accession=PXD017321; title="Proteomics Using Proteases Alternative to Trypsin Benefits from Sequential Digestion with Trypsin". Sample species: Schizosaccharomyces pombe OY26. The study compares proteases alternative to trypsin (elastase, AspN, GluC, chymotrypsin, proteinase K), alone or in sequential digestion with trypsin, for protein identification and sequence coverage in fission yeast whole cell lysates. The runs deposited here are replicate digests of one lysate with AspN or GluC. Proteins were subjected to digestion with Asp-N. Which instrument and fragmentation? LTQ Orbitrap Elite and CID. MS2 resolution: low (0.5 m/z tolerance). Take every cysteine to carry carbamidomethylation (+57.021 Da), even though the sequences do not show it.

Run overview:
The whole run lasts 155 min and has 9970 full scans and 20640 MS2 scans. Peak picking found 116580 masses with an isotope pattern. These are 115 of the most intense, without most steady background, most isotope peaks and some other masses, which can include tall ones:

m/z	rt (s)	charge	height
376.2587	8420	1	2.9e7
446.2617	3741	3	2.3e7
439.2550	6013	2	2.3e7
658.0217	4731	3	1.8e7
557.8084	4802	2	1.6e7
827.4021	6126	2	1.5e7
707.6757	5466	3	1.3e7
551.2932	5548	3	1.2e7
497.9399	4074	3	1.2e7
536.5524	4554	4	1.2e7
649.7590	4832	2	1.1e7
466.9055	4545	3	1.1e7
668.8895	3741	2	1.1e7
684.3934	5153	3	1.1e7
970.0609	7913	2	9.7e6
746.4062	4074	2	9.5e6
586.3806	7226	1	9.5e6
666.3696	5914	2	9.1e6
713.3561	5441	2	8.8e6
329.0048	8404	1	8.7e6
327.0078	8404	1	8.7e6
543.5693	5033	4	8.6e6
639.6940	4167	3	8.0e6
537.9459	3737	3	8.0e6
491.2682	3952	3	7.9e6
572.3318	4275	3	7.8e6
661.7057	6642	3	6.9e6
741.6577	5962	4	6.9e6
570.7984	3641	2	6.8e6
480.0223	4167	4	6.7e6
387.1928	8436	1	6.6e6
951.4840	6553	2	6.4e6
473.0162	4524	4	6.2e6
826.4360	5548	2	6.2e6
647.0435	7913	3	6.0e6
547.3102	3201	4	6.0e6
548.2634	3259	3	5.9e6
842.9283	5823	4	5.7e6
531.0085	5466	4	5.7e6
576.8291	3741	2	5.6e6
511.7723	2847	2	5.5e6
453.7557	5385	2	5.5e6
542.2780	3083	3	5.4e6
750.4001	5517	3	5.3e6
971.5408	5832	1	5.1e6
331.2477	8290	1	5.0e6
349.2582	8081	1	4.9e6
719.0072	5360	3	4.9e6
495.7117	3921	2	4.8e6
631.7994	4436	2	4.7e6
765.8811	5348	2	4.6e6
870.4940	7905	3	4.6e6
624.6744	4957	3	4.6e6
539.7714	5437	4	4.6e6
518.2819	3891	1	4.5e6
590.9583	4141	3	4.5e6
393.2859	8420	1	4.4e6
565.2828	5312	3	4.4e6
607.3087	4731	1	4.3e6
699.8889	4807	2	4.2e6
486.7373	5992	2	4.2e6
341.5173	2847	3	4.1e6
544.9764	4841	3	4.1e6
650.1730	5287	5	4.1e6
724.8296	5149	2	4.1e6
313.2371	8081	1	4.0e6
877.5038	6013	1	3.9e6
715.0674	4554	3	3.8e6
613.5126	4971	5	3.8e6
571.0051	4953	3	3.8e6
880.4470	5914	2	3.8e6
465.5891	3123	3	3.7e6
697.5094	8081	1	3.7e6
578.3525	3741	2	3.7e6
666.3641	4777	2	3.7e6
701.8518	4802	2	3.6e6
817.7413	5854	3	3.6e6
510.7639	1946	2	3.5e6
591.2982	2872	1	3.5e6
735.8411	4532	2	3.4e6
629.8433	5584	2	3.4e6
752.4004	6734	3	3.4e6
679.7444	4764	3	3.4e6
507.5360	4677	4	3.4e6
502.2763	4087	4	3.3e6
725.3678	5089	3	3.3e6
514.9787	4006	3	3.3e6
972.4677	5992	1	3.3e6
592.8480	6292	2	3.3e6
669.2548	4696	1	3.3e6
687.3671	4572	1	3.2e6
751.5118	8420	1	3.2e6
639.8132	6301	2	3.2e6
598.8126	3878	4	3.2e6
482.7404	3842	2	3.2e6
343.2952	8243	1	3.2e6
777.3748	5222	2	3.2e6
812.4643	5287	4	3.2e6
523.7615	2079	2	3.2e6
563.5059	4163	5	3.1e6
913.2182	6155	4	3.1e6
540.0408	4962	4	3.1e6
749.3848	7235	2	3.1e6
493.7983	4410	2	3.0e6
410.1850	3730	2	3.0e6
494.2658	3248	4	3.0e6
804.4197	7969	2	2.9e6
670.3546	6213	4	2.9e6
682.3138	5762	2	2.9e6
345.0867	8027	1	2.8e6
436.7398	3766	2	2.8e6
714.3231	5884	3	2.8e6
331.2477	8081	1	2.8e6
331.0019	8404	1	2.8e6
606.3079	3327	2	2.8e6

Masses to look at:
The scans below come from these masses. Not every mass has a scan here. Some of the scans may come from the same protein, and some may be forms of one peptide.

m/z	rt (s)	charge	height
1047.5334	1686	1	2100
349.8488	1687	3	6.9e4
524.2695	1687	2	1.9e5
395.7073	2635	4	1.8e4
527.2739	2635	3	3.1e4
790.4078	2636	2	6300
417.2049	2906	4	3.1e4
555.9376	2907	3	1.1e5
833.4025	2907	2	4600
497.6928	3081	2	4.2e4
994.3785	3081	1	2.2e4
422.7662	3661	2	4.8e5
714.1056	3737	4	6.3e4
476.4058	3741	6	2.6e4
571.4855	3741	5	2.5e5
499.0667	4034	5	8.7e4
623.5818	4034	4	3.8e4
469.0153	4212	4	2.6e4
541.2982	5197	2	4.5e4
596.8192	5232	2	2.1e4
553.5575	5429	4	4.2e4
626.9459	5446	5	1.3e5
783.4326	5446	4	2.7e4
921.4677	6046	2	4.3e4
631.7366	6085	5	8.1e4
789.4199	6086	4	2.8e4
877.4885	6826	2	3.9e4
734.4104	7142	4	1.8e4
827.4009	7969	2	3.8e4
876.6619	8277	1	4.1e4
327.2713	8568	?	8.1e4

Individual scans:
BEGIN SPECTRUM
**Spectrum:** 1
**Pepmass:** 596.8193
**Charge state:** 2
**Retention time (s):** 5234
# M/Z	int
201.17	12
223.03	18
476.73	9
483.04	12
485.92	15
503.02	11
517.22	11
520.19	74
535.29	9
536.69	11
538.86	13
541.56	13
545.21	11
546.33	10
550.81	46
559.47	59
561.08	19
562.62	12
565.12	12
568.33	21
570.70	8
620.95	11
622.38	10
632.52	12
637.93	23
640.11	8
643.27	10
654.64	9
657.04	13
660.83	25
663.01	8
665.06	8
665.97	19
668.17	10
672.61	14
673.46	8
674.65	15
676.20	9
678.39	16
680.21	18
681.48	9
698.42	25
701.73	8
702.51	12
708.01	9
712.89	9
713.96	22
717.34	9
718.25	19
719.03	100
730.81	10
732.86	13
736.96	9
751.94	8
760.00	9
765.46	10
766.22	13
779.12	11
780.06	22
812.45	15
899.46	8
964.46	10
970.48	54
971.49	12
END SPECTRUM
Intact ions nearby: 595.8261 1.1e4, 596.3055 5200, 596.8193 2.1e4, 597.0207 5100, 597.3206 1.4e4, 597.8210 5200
Possible identities:
1) DIVTRINSAFG (confidence 99%)
Peak labels: 201.17 [a2] | 223.03 [y2] | 559.47 [b10^2+] | 568.33 [b5-17] | 698.42 [b6] | 812.45 [b7] | 899.46 [b8] | 964.46 [y9] | 970.48 [b9] | 971.49 [b9 M+1]

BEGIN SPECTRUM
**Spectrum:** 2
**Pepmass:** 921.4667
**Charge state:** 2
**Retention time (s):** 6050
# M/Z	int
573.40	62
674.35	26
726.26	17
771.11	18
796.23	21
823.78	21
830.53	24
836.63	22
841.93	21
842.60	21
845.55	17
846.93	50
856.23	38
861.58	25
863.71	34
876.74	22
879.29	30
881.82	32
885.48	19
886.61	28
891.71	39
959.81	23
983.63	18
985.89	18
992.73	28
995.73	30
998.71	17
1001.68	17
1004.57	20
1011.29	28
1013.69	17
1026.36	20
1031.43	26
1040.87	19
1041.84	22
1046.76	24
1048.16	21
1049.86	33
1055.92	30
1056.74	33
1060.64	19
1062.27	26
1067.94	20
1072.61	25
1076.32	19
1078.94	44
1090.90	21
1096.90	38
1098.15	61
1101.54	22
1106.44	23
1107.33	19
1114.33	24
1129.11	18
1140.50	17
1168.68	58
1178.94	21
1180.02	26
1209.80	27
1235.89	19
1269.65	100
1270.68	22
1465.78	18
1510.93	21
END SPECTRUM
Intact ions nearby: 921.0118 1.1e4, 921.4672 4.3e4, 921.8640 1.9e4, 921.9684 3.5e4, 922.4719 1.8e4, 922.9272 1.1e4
Possible identities:
1) DIIQYYSERTPGSSLI (confidence 99%)
Peak labels: 573.40 [y6] | 674.35 [y7] | 830.53 [y8] | 856.23 [b15^2+] | 959.81 [y9] | 1046.76 [y10] | 1168.68 [b9] | 1209.80 [y11] | 1269.65 [b10] | 1270.68 [b10 M+1] | 1510.93 [b13]

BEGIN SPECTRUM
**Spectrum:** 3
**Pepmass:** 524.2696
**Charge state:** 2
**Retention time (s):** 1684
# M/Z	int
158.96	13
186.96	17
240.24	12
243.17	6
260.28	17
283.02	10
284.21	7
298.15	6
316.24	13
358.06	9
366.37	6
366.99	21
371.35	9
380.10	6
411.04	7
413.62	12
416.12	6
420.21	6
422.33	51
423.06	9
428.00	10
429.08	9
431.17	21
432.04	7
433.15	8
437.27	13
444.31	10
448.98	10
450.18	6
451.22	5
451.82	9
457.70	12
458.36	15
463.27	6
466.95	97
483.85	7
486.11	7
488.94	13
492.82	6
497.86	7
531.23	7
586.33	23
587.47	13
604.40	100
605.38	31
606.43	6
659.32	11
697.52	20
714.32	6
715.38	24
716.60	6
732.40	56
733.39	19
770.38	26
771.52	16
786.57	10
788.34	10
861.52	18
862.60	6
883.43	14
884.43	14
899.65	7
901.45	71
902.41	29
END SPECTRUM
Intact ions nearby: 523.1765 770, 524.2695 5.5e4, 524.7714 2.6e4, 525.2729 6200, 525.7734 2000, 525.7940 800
Possible identities:
1) DAEKSKELQ (confidence 99%)
Peak labels: 186.96 [b2] | 243.17 [y2-17] | 260.28 [y2] | 298.15 [b3-18] | 316.24 [b3] | 366.99 [y6^2+] | 422.33 [y7-18^2+] | 444.31 [b4] | 466.95 [y8^2+] | 531.23 [b5] | 586.33 [y5-18] | 604.40 [y5] | 605.38 [y5 M+1] | 659.32 [b6] | 714.32 [y6-18] | 715.38 [y6-17] | 732.40 [y6] | 733.39 [y6 M+1] | 770.38 [b7-18] | 771.52 [b7-18 M+1] | 788.34 [b7] | 861.52 [y7] | 862.60 [y7 M+1] | 883.43 [b8-18] | 884.43 [b8-17] | 901.45 [b8] | 902.41 [b8 M+1]

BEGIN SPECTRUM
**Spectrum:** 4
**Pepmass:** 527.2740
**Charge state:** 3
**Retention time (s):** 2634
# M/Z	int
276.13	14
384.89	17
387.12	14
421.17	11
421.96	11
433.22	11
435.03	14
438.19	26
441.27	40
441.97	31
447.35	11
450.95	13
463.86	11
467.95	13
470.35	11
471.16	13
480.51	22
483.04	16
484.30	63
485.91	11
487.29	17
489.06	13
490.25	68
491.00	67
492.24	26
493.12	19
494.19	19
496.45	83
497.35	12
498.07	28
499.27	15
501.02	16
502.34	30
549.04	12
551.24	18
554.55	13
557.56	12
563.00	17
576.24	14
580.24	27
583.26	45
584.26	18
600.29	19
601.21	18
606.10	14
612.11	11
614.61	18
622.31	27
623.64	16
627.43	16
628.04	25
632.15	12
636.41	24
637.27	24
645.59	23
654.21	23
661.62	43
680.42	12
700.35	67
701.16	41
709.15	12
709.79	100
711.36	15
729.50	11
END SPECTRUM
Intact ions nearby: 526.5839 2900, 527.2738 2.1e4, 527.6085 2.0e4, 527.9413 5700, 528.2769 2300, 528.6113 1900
Possible identities:
1) EESRVKGNELFKSG (confidence 99%)
Peak labels: 438.19 [y4] | 441.27 [y12^3+] | 450.95 [b8^2+] | 484.30 [y13^3+ or b4-18] | 490.25 [y9^2+] | 502.34 [b4 or b13^3+] | 551.24 [y5] | 583.26 [b5-18] | 584.26 [b5-18 M+1] | 645.59 [b11^2+] | 661.62 [y12^2+] | 680.42 [y6] | 709.79 [b12^2+] | 729.50 [b6]

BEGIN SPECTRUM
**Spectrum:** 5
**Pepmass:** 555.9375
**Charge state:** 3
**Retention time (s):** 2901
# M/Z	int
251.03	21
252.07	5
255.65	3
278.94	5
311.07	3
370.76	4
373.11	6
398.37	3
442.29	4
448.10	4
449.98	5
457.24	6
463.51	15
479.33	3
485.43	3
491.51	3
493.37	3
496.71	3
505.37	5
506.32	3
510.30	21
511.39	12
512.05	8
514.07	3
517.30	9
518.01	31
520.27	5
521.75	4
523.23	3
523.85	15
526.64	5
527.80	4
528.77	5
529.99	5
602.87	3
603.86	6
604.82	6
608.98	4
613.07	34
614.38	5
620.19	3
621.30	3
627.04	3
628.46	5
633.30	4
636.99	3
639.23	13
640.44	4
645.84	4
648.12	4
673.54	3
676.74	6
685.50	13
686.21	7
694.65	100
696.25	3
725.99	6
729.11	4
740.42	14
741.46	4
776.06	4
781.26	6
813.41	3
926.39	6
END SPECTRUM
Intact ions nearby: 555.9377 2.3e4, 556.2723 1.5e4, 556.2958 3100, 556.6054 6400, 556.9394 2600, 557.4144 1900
Possible identities:
1) DYYQRSLTEHRTP (confidence 99%)
Peak labels: 251.03 [a2] | 278.94 [b2] | 373.11 [y3] | 463.51 [y11^3+ or b7^2+] | 510.30 [y4] | 518.01 [y12^3+ or b12^3+] | 613.07 [y10^2+] | 639.23 [y5] | 685.50 [y11-18^2+] | 694.65 [y11^2+] | 740.42 [y6] | 741.46 [y6 M+1] | 813.41 [b6] | 926.39 [b7]

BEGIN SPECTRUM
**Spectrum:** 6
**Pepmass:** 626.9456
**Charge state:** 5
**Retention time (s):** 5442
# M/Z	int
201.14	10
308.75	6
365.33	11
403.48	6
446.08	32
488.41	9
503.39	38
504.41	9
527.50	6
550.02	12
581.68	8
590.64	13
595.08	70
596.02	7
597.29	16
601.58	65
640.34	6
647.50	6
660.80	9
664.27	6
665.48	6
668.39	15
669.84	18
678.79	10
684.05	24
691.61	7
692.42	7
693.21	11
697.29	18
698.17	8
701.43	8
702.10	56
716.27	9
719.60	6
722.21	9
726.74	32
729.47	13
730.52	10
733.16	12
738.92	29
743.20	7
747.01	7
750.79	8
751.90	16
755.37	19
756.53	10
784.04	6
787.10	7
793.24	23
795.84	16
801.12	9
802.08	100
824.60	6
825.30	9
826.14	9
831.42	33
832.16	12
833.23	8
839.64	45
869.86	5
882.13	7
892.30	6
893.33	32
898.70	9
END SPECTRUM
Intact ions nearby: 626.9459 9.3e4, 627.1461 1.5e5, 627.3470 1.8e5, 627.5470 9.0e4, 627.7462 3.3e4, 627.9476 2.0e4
Possible identities:
1) DLVKAIDYYQRSLTEHRTPDILSRLK (confidence 99%)
Peak labels: 201.14 [a2] | 308.75 [y5^2+] | 365.33 [y6^2+] | 503.39 [y4] | 504.41 [y4 M+1] | 640.34 [b6] | 668.39 [y11^2+] | 697.29 [b17^3+] | 726.74 [b12^2+] | 729.47 [y6] | 755.37 [b7] | 756.53 [b7 M+1] | 831.42 [y20^3+] | 898.70 [b15^2+]

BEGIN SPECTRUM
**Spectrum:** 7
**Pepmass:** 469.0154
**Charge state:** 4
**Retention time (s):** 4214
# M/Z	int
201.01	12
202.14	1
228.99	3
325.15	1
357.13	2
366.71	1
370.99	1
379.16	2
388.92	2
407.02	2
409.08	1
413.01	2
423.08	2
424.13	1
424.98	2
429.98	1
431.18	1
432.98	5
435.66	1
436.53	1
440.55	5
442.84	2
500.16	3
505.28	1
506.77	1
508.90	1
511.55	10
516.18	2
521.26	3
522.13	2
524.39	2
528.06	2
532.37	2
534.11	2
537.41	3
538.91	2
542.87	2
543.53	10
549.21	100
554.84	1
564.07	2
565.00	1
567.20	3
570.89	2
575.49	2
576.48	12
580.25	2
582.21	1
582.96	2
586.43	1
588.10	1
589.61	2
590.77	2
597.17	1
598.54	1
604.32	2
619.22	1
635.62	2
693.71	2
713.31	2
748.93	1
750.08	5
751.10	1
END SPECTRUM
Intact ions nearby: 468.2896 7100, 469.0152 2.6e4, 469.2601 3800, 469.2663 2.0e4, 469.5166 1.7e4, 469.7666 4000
Possible identities:
1) DILSRLKDAEKSKELQ (confidence 95%)
Peak labels: 201.01 [a2] | 228.99 [b2] | 511.55 [y13^3+] | 549.21 [y14^3+] | 567.20 [b5-18] | 576.48 [b15^3+] | 604.32 [y5]

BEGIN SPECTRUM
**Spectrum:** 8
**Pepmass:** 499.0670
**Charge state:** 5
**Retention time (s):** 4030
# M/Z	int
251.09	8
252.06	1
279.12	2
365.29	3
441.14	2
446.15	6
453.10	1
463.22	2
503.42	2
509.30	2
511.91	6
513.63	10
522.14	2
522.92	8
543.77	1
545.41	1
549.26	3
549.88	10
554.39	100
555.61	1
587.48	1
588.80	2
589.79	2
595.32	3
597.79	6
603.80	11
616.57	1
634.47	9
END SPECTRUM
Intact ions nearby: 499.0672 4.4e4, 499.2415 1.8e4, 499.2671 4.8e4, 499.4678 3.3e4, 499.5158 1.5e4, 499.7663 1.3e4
Possible identities:
1) DYYQRSLTEHRTPDILSRLK (confidence 90%)
Peak labels: 251.09 [a2] | 365.29 [y6^2+] | 446.15 [y11^3+] | 522.92 [y13^3+] | 549.88 [b13^3+] | 554.39 [y14-18^3+]

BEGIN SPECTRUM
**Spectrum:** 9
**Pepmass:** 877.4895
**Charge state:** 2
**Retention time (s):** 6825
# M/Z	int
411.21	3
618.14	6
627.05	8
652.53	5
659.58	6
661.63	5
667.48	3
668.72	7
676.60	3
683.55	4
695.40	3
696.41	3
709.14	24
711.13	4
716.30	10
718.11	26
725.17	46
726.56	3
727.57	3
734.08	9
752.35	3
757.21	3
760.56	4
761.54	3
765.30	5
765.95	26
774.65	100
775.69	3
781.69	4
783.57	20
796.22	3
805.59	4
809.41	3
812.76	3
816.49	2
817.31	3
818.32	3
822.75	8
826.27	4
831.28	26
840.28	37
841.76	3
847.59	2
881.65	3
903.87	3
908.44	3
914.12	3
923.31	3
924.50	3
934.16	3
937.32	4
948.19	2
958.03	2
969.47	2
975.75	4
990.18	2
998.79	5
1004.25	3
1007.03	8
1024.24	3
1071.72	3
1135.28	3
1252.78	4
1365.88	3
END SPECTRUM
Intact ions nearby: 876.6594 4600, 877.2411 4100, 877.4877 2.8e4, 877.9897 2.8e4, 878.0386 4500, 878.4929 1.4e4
Possible identities:
1) DDLGINPAKNTILTVLG (confidence 99%)
Peak labels: 627.05 [b12^2+] | 716.30 [y7] | 725.17 [b7] | 734.08 [b14^2+] | 783.57 [b15^2+] | 796.22 [b8] | 840.28 [b16^2+] | 924.50 [b9]

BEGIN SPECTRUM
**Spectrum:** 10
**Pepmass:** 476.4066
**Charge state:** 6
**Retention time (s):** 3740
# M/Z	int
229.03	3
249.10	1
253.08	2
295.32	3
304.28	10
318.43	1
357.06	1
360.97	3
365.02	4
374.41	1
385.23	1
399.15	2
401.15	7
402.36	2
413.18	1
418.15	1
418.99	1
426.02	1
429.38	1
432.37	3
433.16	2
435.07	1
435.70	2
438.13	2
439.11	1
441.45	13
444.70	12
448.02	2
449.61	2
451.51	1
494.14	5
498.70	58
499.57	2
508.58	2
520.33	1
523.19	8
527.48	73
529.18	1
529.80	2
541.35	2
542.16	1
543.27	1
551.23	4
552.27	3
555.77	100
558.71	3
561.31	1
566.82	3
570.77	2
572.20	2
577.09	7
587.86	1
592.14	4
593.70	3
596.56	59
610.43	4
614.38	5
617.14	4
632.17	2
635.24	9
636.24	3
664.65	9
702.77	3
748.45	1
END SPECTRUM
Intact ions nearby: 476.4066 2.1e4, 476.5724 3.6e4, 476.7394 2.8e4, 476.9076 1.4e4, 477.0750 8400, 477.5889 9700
Possible identities:
1) DREAYIDPDKAEESRVKGNELFKSG (confidence 99%)
Peak labels: 401.15 [b3] | 441.45 [y12^3+] | 527.48 [y14^3+] | 635.24 [b5] | 636.24 [b5 M+1] | 664.65 [y18^3+]

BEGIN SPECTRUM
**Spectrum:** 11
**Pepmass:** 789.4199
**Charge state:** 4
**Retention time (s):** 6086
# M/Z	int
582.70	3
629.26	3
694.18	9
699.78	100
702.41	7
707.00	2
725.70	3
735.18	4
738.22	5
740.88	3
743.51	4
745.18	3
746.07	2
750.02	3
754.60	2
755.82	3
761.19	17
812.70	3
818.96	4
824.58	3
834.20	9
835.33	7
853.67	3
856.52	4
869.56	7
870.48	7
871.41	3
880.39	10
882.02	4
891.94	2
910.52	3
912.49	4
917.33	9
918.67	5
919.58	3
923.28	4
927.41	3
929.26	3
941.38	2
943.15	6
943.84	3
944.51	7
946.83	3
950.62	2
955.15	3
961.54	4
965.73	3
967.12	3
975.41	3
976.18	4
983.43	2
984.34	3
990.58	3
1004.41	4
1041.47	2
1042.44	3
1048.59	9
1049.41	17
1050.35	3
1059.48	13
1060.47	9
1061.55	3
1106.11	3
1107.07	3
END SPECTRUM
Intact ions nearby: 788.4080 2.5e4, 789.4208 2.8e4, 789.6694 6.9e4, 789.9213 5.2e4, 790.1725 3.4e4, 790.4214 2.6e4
Possible identities:
1) DCNKAIELDPNFAKAYVRKAQALFMLK (confidence 90%)
Peak labels: 699.78 [y18^3+] | 702.41 [b6] | 834.20 [y14^2+] | 944.51 [b8] | 1048.59 [y18^2+] | 1059.48 [b9] | 1060.47 [b9 M+1]

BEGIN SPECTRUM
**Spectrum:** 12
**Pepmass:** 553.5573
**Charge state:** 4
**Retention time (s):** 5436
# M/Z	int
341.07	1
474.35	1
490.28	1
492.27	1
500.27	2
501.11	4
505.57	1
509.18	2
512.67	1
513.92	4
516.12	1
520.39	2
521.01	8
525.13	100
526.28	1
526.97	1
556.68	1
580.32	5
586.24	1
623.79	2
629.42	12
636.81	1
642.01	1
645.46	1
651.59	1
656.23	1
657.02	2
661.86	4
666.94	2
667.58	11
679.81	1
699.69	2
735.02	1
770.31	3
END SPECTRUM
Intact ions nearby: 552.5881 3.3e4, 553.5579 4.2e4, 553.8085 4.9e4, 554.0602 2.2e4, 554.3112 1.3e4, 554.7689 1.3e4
Possible identities:
1) DPNFAKAYVRKAQALFMLK (confidence 99%)
Peak labels: 513.92 [y13^3+] | 520.39 [y4-18] | 525.13 [y9^2+] | 580.32 [y15^3+] | 629.42 [y16^3+] | 770.31 [y13^2+]

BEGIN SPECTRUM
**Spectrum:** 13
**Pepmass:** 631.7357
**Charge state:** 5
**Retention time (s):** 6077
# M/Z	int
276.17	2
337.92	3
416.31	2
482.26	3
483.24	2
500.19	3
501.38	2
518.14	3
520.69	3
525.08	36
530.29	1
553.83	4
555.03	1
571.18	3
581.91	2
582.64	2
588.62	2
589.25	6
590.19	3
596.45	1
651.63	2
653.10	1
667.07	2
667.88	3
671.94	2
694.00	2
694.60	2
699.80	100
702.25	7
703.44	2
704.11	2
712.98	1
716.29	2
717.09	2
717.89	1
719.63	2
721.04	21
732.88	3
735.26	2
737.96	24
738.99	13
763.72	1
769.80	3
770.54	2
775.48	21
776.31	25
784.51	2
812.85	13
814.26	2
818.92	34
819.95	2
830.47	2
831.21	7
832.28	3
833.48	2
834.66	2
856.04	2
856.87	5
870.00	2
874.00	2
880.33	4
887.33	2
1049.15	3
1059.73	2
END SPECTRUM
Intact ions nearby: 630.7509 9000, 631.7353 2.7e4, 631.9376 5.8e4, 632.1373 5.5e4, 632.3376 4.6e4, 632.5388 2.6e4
Possible identities:
1) DCNKAIELDPNFAKAYVRKAQALFMLK (confidence 99%)
Peak labels: 500.19 [b4-18] | 518.14 [b4] | 525.08 [y9^2+] | 571.18 [b5-18] | 589.25 [b5] | 590.19 [b5 M+1] | 699.80 [y18^3+] | 702.25 [b6] | 703.44 [b6 M+1] | 737.96 [y19^3+] | 775.48 [y20^3+] | 812.85 [y21-17^3+ or y21-18^3+] | 818.92 [y21^3+] | 831.21 [b7] | 832.28 [b7 M+1]

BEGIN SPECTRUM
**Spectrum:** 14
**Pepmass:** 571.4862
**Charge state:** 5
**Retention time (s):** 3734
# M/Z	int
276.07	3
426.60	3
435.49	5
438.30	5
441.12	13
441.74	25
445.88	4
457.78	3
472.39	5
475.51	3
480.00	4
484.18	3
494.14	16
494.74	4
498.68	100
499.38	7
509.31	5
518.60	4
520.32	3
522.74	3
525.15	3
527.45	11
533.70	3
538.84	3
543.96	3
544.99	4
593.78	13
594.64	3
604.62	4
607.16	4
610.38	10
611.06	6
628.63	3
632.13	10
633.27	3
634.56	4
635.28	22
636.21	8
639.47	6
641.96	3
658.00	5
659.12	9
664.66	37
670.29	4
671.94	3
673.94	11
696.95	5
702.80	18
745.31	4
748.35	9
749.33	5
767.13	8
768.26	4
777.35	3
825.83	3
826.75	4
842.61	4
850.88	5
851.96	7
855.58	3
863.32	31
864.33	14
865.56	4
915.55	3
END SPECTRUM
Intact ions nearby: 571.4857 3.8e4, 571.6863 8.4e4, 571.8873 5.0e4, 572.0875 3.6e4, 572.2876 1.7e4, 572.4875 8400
The same neutral mass as scan 10, at another charge and at about the same time. The peaks in common include that scan's b5, y14^3+ and y18^3+.
Possible identities:
1) DREAYIDPDKAEESRVKGNELFKSG (confidence 99%)
Peak labels: 438.30 [y4] | 527.45 [y14^3+] | 632.13 [y17^3+] | 635.28 [b5] | 636.21 [b5 M+1] | 664.66 [y18^3+] | 702.80 [b12^2+ or y19^3+] | 748.35 [b6] | 749.33 [b6 M+1] | 863.32 [b7] | 864.33 [b7 M+1]

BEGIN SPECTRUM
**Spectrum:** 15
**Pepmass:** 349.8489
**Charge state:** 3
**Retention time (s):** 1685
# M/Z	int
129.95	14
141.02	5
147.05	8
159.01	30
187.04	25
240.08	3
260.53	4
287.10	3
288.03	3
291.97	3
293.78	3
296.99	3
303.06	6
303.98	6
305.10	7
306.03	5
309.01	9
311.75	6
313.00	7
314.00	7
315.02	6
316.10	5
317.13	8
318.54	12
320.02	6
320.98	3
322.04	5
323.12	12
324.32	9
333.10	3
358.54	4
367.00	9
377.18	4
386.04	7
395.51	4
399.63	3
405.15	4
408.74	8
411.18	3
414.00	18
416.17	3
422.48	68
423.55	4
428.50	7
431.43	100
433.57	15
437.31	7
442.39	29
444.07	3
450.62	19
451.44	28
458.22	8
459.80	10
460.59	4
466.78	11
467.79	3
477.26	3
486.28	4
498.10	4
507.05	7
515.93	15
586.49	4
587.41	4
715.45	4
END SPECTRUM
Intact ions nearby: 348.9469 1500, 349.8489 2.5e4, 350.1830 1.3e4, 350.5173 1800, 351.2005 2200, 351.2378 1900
Same neutral mass as scan 3, in a different charge state and at about the same time. Shared peaks include scan 3's b2, b4, y6^2+ and y8^2+.
Possible identities:
1) DAEKSKELQ (confidence 99%)
Peak labels: 129.95 [y1-17] | 147.05 [y1] | 159.01 [a2] | 187.04 [b2] | 367.00 [y6^2+] | 422.48 [y7-18^2+] | 431.43 [y7^2+] | 442.39 [b8-18^2+] | 444.07 [b4] | 451.44 [b8^2+] | 466.78 [y8^2+]

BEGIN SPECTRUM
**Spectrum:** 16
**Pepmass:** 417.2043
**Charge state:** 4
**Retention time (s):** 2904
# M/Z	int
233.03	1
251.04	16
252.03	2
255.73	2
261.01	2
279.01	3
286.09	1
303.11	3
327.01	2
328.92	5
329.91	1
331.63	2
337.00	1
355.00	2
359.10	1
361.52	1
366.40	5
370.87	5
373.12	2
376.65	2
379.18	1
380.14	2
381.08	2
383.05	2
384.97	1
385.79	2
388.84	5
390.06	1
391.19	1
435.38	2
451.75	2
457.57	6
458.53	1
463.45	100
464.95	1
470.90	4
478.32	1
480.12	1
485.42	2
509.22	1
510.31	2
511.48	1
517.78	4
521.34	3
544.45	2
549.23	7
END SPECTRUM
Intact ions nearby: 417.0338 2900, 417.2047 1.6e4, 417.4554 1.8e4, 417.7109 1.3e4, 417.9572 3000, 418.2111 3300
Possible identities:
1) DYYQRSLTEHRTP (confidence 99%)
Peak labels: 251.04 [a2] | 279.01 [b2] | 370.87 [y6^2+] | 463.45 [y11^3+ or b7^2+] | 470.90 [y8^2+] | 510.31 [y4]

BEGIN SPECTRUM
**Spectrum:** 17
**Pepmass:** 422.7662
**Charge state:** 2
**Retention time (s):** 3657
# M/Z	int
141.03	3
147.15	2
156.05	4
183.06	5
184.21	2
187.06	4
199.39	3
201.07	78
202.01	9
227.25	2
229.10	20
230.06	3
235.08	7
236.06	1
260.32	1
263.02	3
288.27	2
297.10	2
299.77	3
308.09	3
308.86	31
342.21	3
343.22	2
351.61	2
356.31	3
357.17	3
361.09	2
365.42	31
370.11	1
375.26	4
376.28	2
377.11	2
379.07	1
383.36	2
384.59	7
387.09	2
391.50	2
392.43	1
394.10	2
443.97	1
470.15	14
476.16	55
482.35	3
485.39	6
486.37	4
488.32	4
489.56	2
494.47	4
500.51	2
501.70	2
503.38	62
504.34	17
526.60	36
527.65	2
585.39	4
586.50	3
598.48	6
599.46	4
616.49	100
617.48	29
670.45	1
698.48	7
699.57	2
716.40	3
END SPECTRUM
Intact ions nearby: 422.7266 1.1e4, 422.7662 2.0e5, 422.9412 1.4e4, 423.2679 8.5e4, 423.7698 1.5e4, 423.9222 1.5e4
Compared with scan 6, the neutral mass is about 2286.17 Da lighter. The peaks in common include that scan's y4, y5^2+ and y6^2+.
Possible identities:
1) DILSRLK (confidence 85%)
2) DLLKSIR (confidence 10%)
Peak labels (first sequence): 147.15 [y1] | 201.07 [a2] | 229.10 [b2] | 308.86 [y5^2+] | 342.21 [b3] | 365.42 [y6^2+] | 485.39 [y4-18] | 503.38 [y4] | 504.34 [y4 M+1] | 585.39 [b5] | 598.48 [y5-18] | 616.49 [y5] | 617.48 [y5 M+1] | 698.48 [b6] | 699.57 [b6 M+1]

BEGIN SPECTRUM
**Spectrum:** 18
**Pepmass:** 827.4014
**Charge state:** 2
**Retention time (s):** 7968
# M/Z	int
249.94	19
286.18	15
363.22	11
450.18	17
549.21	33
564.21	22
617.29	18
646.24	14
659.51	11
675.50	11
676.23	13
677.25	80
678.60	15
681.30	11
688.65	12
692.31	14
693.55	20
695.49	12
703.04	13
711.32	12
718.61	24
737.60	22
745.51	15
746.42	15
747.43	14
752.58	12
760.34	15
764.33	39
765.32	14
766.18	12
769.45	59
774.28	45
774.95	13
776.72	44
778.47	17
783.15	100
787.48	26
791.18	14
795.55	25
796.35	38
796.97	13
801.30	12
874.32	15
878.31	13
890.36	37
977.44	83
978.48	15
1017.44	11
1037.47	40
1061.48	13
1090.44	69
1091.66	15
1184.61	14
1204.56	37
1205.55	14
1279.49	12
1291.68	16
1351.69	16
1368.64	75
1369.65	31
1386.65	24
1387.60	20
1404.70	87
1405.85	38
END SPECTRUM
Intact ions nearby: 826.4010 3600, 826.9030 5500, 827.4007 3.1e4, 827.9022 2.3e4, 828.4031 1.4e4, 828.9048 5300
Possible identities:
1) DGIPSFFNVLNSLCA (confidence 99%)
Peak labels: 249.94 [y2] | 286.18 [b3] | 363.22 [y3] | 450.18 [y4] | 564.21 [y5] | 617.29 [b6] | 677.25 [y6] | 764.33 [b7] | 765.32 [b7 M+1] | 878.31 [b8] | 890.36 [y8] | 977.44 [b9] | 978.48 [b9 M+1] | 1037.47 [y9] | 1090.44 [b10] | 1184.61 [y10] | 1204.56 [b11] | 1205.55 [b11 M+1] | 1291.68 [b12] | 1368.64 [y12] | 1369.65 [y12 M+1] | 1386.65 [b13-18] | 1387.60 [b13-18 M+1] | 1404.70 [b13] | 1405.85 [b13 M+1]

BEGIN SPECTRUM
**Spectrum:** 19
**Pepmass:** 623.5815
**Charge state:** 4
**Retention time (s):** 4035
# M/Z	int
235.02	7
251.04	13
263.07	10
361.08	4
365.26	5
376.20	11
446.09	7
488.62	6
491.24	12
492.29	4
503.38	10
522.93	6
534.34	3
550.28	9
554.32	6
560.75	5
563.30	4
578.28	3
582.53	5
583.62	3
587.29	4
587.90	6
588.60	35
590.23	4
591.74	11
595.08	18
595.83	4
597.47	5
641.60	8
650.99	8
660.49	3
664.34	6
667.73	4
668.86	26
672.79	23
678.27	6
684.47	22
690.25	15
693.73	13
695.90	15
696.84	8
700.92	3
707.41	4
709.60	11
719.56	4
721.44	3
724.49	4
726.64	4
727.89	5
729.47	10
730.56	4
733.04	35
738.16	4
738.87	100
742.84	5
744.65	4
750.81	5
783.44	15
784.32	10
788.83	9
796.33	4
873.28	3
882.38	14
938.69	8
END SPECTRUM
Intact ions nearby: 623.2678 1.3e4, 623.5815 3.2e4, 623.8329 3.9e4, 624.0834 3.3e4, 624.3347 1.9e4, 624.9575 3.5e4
Relative to scan 6, this peptide measures about 639.39 Da lighter. Recurring here: that scan's y4, y6 and y11^2+.
Possible identities:
1) DYYQRSLTEHRTPDILSRLK (confidence 99%)
Peak labels: 251.04 [a2] | 503.38 [y4] | 550.28 [b13^3+] | 588.60 [b14^3+] | 668.86 [y11^2+] | 729.47 [y6] | 730.56 [y6 M+1] | 733.04 [y12^2+] | 738.87 [y18^3+ or b18-18^3+] | 783.44 [y13^2+] | 796.33 [b6-17] | 882.38 [b14^2+] | 938.69 [b15^2+]

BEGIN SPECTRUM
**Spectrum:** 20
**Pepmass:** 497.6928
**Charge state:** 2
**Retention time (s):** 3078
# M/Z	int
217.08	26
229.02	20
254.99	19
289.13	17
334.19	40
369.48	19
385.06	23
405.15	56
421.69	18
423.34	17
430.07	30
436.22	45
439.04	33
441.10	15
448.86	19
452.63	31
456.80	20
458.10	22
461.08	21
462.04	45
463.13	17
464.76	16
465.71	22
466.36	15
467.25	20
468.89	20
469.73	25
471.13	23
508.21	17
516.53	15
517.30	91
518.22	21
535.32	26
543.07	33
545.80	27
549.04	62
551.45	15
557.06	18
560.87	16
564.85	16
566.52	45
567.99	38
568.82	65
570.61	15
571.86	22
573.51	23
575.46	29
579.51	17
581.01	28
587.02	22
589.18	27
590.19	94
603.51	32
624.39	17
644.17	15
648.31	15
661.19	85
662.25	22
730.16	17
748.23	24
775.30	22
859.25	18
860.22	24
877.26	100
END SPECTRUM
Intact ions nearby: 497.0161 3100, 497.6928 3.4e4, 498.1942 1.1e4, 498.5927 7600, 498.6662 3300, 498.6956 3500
Possible identities:
1) DACNEASEV (confidence 99%)
Peak labels: 334.19 [y3] | 405.15 [y4] | 461.08 [b4] | 590.19 [b5] | 644.17 [b6-17] | 648.31 [y6] | 661.19 [b6] | 662.25 [b6 M+1] | 748.23 [b7] | 859.25 [b8-18] | 860.22 [b8-17] | 877.26 [b8]

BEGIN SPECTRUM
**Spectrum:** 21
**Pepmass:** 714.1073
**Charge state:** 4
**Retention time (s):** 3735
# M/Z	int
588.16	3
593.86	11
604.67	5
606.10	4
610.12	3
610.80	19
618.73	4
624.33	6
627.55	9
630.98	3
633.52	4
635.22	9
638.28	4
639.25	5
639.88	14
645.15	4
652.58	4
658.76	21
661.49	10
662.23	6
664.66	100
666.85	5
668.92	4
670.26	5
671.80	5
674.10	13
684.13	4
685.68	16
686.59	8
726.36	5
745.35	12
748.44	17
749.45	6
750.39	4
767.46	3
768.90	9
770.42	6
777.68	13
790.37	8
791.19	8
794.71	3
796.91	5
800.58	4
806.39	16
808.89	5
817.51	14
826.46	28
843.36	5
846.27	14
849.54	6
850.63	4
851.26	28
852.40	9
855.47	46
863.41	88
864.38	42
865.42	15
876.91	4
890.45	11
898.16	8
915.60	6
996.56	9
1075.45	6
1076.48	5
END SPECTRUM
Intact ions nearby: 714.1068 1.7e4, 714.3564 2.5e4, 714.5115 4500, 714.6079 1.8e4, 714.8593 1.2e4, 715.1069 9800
The same neutral mass as scan 14, at another charge and at about the same time. Recurring here: scan 14's b5, b6, b7 and y18^3+.
Possible identities:
1) DREAYIDPDKAEESRVKGNELFKSG (confidence 99%)
Peak labels: 635.22 [b5] | 661.49 [y12^2+] | 664.66 [y18^3+] | 748.44 [b6] | 749.45 [b6 M+1] | 806.39 [b21^3+] | 846.27 [b7-17] | 851.26 [y8] | 852.40 [y8 M+1] | 855.47 [b22^3+ or y23-18^3+] | 863.41 [b7] | 864.38 [b7 M+1] | 890.45 [y16^2+] | 1075.45 [b9] | 1076.48 [b9 M+1]

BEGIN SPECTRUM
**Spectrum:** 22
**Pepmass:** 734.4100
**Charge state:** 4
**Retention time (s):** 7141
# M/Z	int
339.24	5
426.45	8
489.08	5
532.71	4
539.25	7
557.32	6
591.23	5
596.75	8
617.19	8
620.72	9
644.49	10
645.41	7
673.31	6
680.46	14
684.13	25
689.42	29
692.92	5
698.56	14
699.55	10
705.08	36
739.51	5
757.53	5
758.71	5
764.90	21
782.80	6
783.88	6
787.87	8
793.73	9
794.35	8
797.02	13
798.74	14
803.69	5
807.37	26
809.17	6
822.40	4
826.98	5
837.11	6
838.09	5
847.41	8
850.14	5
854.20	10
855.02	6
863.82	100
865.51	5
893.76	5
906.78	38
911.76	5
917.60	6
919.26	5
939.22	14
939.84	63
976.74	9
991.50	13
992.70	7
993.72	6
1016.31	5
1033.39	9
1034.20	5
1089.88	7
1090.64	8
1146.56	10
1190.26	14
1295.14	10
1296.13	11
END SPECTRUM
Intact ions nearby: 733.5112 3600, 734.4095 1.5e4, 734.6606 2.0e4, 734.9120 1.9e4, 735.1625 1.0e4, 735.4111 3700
Possible identities:
1) DHAVKYGPSENTLSLIPELLLSPIKVT (confidence 90%)
Peak labels: 557.32 [y5] | 644.49 [y6] | 689.42 [b19^3+] | 739.51 [y7-18] | 757.53 [y7] | 793.73 [b22^3+] | 807.37 [b15^2+] | 863.82 [b16^2+ or b24^3+] | 939.22 [b26^3+] | 976.74 [b18^2+] | 1033.39 [b19^2+] | 1146.56 [b21^2+] | 1295.14 [b24^2+]

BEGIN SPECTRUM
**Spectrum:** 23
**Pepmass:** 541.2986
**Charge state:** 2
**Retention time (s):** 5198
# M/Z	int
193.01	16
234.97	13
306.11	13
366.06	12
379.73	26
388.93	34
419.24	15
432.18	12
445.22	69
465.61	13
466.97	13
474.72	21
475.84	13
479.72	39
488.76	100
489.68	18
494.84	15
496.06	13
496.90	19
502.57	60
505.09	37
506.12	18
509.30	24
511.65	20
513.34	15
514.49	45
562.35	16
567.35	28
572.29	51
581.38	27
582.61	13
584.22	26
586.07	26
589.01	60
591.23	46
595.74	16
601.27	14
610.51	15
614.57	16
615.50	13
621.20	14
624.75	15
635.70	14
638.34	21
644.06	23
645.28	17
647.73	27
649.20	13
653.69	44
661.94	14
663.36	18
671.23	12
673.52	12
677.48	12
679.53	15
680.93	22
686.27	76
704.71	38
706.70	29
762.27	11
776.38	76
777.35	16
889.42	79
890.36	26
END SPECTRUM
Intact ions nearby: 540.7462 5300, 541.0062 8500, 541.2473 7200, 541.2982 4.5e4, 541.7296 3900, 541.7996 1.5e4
Possible identities:
1) DHLPVTILSS (confidence 99%)
Peak labels: 193.01 [y2] | 234.97 [b2-18] | 306.11 [y3] | 366.06 [b3] | 388.93 [b7^2+] | 419.24 [y4] | 445.22 [b4-18 or b8^2+] | 488.76 [b9^2+] | 562.35 [b5] | 663.36 [b6] | 776.38 [b7] | 777.35 [b7 M+1] | 889.42 [b8] | 890.36 [b8 M+1]

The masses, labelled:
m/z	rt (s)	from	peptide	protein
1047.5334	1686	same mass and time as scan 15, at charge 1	DAEKSKELQ	sti1
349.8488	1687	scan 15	DAEKSKELQ	sti1
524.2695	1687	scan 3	DAEKSKELQ	sti1
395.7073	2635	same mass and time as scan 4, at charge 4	EESRVKGNELFKSG	sti1
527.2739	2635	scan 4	EESRVKGNELFKSG	sti1
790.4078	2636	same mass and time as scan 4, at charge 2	EESRVKGNELFKSG	sti1
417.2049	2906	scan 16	DYYQRSLTEHRTP	sti1
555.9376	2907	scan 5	DYYQRSLTEHRTP	sti1
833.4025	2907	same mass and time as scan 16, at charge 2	DYYQRSLTEHRTP	sti1
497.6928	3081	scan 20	DACNEASEV	sti1
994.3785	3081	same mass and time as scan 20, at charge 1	DACNEASEV	sti1
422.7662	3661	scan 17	DILSRLK	sti1 (or a close relative)
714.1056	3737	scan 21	DREAYIDPDKAEESRVKGNELFKSG	sti1
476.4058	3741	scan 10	DREAYIDPDKAEESRVKGNELFKSG	sti1
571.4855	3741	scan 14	DREAYIDPDKAEESRVKGNELFKSG	sti1
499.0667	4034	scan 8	DYYQRSLTEHRTPDILSRLK	sti1
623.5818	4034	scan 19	DYYQRSLTEHRTPDILSRLK	sti1
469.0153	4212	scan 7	DILSRLKDAEKSKELQ	sti1
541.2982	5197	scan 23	DHLPVTILSS	SPAC22F8.05
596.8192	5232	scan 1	DIVTRINSAFG	SPAC22F8.05
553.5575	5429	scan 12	DPNFAKAYVRKAQALFMLK	sti1
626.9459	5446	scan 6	DLVKAIDYYQRSLTEHRTPDILSRLK	sti1
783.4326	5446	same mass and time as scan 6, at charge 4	DLVKAIDYYQRSLTEHRTPDILSRLK	sti1
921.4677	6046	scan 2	DIIQYYSERTPGSSLI	SPAC22F8.05
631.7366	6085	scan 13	DCNKAIELDPNFAKAYVRKAQALFMLK	sti1
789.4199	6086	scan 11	DCNKAIELDPNFAKAYVRKAQALFMLK	sti1
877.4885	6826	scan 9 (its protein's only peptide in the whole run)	DDLGINPAKNTILTVLG	uba2 (rests on one peptide)
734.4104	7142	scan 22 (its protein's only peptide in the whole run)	DHAVKYGPSENTLSLIPELLLSPIKVT	syp1 (rests on one peptide)
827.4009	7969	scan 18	DGIPSFFNVLNSLCA	SPAC22F8.05
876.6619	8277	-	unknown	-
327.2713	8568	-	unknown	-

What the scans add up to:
- Scans 1, 2, 18 and 23: 4 peptides of Putative alpha,alpha-trehalose-phosphate synthase [UDP-forming] 100 kDa subunit (SPAC22F8.05, Q9UUI7). These scans cover residues 474-484, 489-498, 746-761 and 877-891 of its 891 residues.
- Scans 3, 4, 5, 6, 7, 8, 10, 11, 12, 13, 14, 15, 16, 17, 19, 20 and 21: 11 peptides of Heat shock protein sti1 homolog (sti1, Q9USI5). These scans cover residues 354-413, 455-481 and 488-496 of its 591 residues. 1 of the peptides could also come from a close relative.